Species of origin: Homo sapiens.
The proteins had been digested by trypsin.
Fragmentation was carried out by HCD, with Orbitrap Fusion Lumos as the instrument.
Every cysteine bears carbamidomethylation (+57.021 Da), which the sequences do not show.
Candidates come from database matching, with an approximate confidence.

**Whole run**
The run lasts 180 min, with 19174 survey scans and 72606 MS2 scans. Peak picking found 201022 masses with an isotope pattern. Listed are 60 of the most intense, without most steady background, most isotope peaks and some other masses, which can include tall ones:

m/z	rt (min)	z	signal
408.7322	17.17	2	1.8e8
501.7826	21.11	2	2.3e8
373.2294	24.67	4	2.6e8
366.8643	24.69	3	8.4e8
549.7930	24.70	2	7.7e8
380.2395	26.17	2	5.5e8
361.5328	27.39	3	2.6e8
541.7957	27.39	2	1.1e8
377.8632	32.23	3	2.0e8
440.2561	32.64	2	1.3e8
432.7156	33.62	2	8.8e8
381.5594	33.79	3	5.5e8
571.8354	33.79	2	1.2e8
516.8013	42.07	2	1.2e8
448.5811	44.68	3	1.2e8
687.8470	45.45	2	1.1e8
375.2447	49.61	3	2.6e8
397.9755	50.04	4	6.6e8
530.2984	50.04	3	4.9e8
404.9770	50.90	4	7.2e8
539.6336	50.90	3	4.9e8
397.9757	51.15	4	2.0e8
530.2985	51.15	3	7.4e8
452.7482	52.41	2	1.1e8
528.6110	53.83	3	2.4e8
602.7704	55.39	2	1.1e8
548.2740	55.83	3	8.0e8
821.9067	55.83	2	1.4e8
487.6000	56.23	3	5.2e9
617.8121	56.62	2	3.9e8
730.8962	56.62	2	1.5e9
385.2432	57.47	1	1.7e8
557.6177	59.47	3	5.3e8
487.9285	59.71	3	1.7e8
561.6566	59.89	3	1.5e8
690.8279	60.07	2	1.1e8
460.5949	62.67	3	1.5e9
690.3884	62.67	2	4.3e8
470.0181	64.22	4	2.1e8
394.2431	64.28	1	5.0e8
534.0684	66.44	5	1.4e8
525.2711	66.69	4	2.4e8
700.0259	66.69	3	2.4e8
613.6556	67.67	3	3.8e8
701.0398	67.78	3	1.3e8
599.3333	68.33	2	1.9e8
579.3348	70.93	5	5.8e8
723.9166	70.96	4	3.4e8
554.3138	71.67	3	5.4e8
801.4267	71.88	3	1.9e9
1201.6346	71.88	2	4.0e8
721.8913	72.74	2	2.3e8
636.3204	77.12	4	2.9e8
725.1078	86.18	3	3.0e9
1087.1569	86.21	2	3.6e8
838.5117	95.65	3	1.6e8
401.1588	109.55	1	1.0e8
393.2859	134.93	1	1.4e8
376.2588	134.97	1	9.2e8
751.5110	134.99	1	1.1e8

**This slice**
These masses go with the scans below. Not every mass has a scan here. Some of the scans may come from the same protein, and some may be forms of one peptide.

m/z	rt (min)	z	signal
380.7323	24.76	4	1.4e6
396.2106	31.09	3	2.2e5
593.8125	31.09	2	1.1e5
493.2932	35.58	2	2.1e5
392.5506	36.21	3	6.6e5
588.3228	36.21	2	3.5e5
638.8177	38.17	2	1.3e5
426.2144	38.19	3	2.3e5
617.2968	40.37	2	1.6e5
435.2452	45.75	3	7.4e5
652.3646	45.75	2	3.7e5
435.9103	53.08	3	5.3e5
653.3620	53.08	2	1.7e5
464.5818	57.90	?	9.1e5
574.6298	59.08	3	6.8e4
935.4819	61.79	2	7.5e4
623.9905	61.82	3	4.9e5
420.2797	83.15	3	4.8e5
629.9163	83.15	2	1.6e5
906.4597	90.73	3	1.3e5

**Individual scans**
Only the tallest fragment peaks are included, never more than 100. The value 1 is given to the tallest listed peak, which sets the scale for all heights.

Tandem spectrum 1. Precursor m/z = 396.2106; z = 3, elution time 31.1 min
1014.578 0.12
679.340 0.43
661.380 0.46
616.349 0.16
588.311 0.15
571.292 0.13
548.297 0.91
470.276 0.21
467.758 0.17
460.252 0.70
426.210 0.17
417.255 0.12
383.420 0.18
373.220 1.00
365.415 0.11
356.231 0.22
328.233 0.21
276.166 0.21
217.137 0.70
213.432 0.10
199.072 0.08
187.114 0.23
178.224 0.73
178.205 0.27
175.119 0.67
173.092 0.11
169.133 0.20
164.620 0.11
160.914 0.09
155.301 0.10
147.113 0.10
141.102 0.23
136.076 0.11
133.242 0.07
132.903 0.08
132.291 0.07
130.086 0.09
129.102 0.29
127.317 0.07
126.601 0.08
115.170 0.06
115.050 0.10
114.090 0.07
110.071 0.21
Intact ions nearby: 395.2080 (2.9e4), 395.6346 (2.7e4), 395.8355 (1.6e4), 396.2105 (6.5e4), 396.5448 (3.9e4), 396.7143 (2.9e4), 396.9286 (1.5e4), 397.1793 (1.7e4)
Best match: K[+114.0429]LNEQSPTR - 99%
From: Vesicle-trafficking protein SEC22b (SEC22B, O75396)
Matched peaks:
175.119 y1
187.114 y3++
276.166 y2
328.233 a2
356.231 b2
373.220 y3
460.252 y4
470.276 b3
588.311 y5

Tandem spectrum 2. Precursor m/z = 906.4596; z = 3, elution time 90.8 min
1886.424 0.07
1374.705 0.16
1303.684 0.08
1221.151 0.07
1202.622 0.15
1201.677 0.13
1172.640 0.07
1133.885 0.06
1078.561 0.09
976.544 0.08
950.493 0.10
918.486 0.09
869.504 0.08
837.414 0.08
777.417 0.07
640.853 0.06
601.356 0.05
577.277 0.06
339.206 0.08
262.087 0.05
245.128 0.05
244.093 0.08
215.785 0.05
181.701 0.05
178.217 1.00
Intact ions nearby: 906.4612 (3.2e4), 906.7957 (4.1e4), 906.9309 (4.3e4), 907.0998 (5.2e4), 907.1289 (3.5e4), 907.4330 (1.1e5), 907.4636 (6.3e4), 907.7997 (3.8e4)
Best match: QDCTPSLK[+114.0429]SLVATGNLLDLEETAK - 90%
From: Low density lipoprotein receptor adapter protein 1 (LDLRAP1, Q5SW96)
Matched peaks:
244.093 b2
577.277 y5
918.486 y8
1202.622 y11
1303.684 y12
1374.705 y13

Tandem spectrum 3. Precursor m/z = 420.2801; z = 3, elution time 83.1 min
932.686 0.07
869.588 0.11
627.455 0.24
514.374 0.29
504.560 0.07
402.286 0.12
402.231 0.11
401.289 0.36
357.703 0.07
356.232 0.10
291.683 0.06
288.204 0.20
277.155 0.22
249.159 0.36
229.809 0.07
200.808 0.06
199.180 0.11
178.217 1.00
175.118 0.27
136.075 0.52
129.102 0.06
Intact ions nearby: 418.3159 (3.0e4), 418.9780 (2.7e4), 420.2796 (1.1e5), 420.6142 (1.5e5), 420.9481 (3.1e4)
Best match: YLIK[+114.0429]LLLLR - 99%
From: Actin-related protein 2 (ACTR2, P61160)
Matched peaks:
136.075 immonium Y
175.118 y1
249.159 a2
277.155 b2
288.204 y2
356.232 int. IK[+114.0429]
401.289 y3
514.374 y4
627.455 y5
869.588 y6

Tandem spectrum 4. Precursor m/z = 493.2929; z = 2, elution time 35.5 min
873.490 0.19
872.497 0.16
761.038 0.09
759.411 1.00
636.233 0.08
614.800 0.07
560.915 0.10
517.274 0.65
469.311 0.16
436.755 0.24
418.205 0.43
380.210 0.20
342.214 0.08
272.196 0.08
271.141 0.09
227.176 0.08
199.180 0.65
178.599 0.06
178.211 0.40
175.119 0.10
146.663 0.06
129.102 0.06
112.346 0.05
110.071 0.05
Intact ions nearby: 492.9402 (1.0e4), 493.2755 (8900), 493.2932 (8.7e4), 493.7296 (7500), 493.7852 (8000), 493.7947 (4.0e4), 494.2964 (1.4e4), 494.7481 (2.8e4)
Best match: IIK[+114.0429]VGGER - 99%
From: Actin-related protein 2 (ACTR2, P61160)
Matched peaks:
175.119 y1
199.180 a2
227.176 b2
342.214 int. K[+114.0429]V
380.210 y6++
418.205 y4
436.755 y7++
469.311 b3
517.274 y5
759.411 y6
872.497 y7

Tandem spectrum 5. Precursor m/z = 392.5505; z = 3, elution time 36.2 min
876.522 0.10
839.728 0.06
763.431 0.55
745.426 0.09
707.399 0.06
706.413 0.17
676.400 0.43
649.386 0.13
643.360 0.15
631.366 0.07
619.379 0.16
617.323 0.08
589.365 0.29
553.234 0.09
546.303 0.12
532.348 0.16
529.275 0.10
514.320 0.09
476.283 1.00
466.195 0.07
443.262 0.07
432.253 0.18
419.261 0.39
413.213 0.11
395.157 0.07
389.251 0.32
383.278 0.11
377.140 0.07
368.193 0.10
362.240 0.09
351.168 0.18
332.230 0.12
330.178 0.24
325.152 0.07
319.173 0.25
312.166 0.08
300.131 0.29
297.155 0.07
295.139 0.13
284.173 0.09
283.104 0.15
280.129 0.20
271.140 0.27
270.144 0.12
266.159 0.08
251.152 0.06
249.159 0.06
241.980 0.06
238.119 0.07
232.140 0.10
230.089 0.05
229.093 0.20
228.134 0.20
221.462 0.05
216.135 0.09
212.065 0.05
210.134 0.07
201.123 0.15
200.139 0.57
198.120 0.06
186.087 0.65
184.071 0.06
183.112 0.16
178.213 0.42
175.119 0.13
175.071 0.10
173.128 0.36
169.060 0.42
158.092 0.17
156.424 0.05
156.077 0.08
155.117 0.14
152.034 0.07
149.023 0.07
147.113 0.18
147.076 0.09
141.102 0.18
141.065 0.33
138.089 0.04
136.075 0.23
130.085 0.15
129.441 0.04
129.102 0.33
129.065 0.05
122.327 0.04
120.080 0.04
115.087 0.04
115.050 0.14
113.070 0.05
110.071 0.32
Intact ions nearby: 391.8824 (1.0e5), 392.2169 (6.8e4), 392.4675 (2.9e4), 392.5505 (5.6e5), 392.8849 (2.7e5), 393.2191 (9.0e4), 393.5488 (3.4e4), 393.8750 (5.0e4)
Best match: ANNLSSLSK[+114.0429]K - 99%
From: Vesicle-trafficking protein SEC22b (SEC22B, O75396)
Matched peaks:
129.102 y1-H2O
130.085 y1-NH3
147.113 y1
158.092 a2
169.060 b2-NH3
186.087 b2
283.104 b3-NH3
300.131 b3
389.251 y2
413.213 b4
443.262 int. LSK[+114.0429]
476.283 y3
589.365 y4
676.400 y5
745.426 y6-H2O
763.431 y6
876.522 y7

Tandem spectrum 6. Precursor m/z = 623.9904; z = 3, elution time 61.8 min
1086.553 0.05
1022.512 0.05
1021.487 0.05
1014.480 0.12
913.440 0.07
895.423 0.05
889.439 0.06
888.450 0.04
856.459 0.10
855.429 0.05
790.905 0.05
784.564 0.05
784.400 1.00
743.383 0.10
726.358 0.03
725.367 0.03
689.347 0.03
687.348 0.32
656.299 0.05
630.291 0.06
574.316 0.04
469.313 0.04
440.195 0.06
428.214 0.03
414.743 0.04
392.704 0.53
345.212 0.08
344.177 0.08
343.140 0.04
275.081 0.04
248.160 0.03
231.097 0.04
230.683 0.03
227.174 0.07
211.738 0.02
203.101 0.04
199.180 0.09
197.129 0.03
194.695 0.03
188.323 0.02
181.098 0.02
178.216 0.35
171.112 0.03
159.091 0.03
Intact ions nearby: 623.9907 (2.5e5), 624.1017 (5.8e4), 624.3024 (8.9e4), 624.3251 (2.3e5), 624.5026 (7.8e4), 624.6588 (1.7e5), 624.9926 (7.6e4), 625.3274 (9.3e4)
Best match: NCK[+114.0429]ILLTEPPMNPTK - 99%
From: Actin-related protein 2 (ACTR2, P61160)
Matched peaks:
199.180 int. IL-CO
203.101 int. TE-CO
227.174 int. IL
231.097 int. TE
248.160 y2
275.081 b2
343.140 int. PMN
344.177 y6++
345.212 y3
392.704 y7++
440.195 int. PPMN
469.313 int. K[+114.0429]IL
687.348 y6
725.367 b5-H2O
726.358 b5-NH3
743.383 b5
784.400 y7
856.459 b6
895.423 y8-H2O
913.440 y8
1014.480 y9
1086.553 b8

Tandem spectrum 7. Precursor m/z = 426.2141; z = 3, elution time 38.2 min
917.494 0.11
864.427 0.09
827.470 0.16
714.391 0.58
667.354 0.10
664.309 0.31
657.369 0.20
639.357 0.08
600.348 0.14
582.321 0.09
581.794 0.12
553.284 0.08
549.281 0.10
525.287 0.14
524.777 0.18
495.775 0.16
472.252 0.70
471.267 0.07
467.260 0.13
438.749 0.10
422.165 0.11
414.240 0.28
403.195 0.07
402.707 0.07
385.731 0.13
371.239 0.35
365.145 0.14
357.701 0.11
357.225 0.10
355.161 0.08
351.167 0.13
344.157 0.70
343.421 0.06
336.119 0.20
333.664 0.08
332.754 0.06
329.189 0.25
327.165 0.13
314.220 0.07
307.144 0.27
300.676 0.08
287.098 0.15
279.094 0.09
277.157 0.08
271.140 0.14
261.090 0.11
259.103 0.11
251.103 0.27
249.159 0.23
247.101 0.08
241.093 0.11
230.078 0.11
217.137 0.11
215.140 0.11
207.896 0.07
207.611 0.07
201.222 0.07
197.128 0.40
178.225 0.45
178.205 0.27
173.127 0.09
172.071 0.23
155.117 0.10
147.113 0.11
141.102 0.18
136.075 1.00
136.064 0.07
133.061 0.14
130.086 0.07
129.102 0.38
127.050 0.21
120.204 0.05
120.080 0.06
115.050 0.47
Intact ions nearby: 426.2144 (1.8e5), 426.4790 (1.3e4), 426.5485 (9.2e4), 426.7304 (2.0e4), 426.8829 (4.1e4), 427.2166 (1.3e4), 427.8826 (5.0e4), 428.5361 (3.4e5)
Best match: GGGDYLK[+114.0429]KPGGGG - 95%
From: 1-acyl-sn-glycerol-3-phosphate acyltransferase alpha (AGPAT1, Q99943)
Matched peaks:
115.050 b2
133.061 y2
136.075 immonium Y
172.071 b3
230.078 int. GGD
247.101 y4
259.103 a4
287.098 b4
336.119 int. GDY
344.157 y5
357.701 y7++
403.195 b7++
414.240 y8++
472.252 y6
495.775 y9++
553.284 y10++
581.794 y11++
714.391 y7
827.470 y8

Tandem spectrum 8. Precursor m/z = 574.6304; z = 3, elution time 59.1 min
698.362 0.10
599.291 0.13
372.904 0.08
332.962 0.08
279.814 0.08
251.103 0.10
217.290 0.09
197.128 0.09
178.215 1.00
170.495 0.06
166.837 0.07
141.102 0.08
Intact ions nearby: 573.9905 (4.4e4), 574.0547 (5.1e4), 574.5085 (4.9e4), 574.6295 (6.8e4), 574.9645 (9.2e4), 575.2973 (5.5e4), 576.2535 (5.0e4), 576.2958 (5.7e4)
Best match: HIK[+114.0429]TGEPFVFNYR - 60%; else anything else - 40%
From: Cotranscriptional regulator ARB2A (ARB2A, Q8WUF8), if the peptide is right
Matched peaks:
599.291 y4
698.362 y5

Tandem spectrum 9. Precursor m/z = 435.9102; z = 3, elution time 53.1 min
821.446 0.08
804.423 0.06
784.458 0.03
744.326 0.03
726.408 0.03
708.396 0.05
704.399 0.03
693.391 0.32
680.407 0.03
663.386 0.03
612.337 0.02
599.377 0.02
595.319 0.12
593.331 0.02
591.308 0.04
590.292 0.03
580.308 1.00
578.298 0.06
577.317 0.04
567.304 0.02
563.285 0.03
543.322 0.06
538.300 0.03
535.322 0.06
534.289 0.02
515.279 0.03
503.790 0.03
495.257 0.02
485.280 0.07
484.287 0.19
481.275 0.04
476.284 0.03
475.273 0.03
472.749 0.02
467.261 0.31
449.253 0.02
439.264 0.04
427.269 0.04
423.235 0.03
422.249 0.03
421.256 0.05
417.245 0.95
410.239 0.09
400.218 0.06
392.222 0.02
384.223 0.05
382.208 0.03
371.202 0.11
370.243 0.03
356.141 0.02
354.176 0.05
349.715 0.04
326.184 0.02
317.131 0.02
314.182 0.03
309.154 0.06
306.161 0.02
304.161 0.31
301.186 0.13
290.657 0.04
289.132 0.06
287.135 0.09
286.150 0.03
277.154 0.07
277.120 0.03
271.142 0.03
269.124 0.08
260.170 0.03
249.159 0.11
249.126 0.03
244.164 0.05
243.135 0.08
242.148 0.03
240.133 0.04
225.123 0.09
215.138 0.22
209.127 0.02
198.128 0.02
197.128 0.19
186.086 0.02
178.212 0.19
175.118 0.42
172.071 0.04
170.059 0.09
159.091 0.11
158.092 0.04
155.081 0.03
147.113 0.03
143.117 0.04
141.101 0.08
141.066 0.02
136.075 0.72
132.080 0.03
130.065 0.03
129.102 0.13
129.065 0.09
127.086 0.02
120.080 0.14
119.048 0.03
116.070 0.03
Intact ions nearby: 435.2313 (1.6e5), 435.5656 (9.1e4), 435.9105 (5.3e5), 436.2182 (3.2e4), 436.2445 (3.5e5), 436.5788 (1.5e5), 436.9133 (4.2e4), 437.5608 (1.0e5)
Best match: ELK[+114.0429]QLYLER - 99%
From: Actin-related protein 2 (ACTR2, P61160)
Matched peaks:
136.075 immonium Y
158.092 y1-NH3
175.118 y1
209.127 y3++
215.138 a2
225.123 b2-H2O
242.148 int. QL
243.135 b2
249.159 int. LY-CO
277.154 int. LY
286.150 y2-H2O
287.135 y2-NH3
290.657 y4++
304.161 y2
371.202 int. K[+114.0429]Q
400.218 y3-NH3
417.245 y3
467.261 b3-H2O
484.287 int. LK[+114.0429]Q
563.285 y4-NH3
580.308 y4
595.319 b4-H2O
693.391 y5
708.396 b5-H2O
726.408 b5
804.423 y6-NH3
821.446 y6

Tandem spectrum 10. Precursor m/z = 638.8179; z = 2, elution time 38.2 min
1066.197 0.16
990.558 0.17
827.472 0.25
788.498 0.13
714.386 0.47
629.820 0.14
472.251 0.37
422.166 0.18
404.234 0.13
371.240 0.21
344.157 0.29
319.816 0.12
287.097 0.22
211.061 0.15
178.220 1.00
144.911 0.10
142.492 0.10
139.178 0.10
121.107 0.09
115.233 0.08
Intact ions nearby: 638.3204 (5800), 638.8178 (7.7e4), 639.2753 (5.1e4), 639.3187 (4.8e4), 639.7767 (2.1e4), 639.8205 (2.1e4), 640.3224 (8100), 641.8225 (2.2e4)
Same neutral mass as scan 7, in a different charge state and at about the same time. Recurring here: that scan's b4, y5, y6, y7 and y8.
Best match: GGGDYLK[+114.0429]KPGGGG - 85%; else GGGDYLKK[+114.0429]PGGGG - 5%
Localization is not certain.
From: 1-acyl-sn-glycerol-3-phosphate acyltransferase alpha (AGPAT1, Q99943)
Matched peaks for the leading candidate:
287.097 b4
344.157 y5
472.251 y6
629.820 p-H2O++
714.386 y7
827.472 y8

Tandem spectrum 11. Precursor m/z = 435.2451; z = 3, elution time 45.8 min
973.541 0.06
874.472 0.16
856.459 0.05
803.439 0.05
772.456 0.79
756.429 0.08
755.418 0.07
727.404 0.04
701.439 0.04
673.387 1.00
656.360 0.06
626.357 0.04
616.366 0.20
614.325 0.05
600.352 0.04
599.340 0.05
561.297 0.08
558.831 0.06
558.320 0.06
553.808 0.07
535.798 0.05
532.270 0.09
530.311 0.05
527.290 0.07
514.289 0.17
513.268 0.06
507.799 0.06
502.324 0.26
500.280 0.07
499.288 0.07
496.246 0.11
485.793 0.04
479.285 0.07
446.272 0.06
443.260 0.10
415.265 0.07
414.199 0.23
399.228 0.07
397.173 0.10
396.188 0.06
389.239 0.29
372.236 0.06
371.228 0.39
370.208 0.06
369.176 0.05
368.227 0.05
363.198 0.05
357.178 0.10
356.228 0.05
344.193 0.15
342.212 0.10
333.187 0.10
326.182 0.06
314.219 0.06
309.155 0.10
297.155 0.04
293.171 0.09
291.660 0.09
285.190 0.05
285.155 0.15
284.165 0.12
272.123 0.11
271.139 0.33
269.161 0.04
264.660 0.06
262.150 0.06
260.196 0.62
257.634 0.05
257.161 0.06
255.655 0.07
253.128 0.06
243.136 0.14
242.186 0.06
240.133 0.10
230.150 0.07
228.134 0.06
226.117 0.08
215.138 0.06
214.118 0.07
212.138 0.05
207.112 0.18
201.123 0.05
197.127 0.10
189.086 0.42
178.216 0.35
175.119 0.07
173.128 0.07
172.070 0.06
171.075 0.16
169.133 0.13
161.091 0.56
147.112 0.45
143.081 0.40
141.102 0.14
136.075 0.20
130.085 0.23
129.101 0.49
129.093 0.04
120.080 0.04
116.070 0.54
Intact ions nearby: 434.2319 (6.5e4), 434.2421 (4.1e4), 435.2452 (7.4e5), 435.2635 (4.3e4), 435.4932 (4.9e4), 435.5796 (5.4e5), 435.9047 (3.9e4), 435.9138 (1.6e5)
Best match: STTK[+114.0429]VGNIEIK - 99%
From: Actin-related protein 2 (ACTR2, P61160)
Matched peaks:
129.101 y1-H2O
130.085 y1-NH3
147.112 y1
161.091 a2
171.075 b2-H2O
172.070 int. GN
189.086 b2
215.138 int. IE-CO
228.134 int. NI
242.186 y2-H2O
243.136 int. IE
257.634 b4-H2O++
260.196 y2
271.139 int. VGN
272.123 b3-H2O
285.155 int. GNI
314.219 int. K[+114.0429]V-CO
326.182 int. TK[+114.0429]-H2O
342.212 int. K[+114.0429]V
344.193 int. TK[+114.0429]
357.178 int. NIE
371.228 y3-H2O
389.239 y3
414.199 int. GNIE
443.260 int. TK[+114.0429]V
499.288 y8-NH3++
500.280 int. TK[+114.0429]VG
502.324 y4
507.799 y8++
532.270 b4
558.320 y9++
599.340 y5-NH3
616.366 y5
656.360 y6-NH3
673.387 y6
755.418 y7-NH3
772.456 y7

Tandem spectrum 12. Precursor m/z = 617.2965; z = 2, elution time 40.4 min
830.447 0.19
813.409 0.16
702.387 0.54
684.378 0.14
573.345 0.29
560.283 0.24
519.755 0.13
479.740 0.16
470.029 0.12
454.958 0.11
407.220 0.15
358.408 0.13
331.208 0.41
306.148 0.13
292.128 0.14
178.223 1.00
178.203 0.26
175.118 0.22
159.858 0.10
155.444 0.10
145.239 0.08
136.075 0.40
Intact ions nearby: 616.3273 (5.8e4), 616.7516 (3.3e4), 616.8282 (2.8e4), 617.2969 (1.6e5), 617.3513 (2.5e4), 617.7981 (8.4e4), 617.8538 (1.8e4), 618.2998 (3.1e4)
Best match: [-17.0265]-QEYQEK[+114.0429]GVR - 99%
From: Actin-related protein 2 (ACTR2, P61160)
Matched peaks:
136.075 immonium Y
175.118 y1
292.128 int. YQ
331.208 y3
573.345 y4
684.378 y5-H2O
702.387 y5
830.447 y6

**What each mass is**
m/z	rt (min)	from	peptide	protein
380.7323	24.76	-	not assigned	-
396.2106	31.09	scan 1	K[+114.0429]LNEQSPTR	SEC22B
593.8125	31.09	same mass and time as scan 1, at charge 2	K[+114.0429]LNEQSPTR	SEC22B
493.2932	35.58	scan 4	IIK[+114.0429]VGGER	ACTR2
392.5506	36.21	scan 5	ANNLSSLSK[+114.0429]K	SEC22B
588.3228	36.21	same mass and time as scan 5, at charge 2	ANNLSSLSK[+114.0429]K	SEC22B
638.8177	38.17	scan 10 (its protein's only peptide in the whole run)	GGGDYLK[+114.0429]KPGGGG (site uncertain)	AGPAT1 (rests on one peptide)
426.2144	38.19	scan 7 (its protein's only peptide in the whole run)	GGGDYLK[+114.0429]KPGGGG	AGPAT1 (rests on one peptide)
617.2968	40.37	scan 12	[-17.0265]-QEYQEK[+114.0429]GVR	ACTR2
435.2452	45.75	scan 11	STTK[+114.0429]VGNIEIK	ACTR2
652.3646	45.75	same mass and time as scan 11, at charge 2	STTK[+114.0429]VGNIEIK	ACTR2
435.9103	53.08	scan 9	ELK[+114.0429]QLYLER	ACTR2
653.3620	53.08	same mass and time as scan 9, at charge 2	ELK[+114.0429]QLYLER	ACTR2
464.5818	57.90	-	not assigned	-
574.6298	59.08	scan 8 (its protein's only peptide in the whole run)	HIK[+114.0429]TGEPFVFNYR (uncertain)	ARB2A, if the peptide is right (rests on one peptide)
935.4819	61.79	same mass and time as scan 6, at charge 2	NCK[+114.0429]ILLTEPPMNPTK	ACTR2
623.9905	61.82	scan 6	NCK[+114.0429]ILLTEPPMNPTK	ACTR2
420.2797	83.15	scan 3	YLIK[+114.0429]LLLLR	ACTR2
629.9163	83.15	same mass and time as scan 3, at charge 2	YLIK[+114.0429]LLLLR	ACTR2
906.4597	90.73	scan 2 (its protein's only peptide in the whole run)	QDCTPSLK[+114.0429]SLVATGNLLDLEETAK	LDLRAP1 (rests on one peptide)

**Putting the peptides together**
- Scans 1 and 5: 2 peptides of Vesicle-trafficking protein SEC22b (SEC22B, O75396). These scans cover residues 43-51 and 170-179 of its 215 residues.
- Scans 3, 4, 6, 9, 11 and 12: 6 peptides of Actin-related protein 2 (ACTR2, P61160). These scans cover residues 43-53, 104-118, 192-200, 251-258, 320-328 and 376-384 of its 394 residues.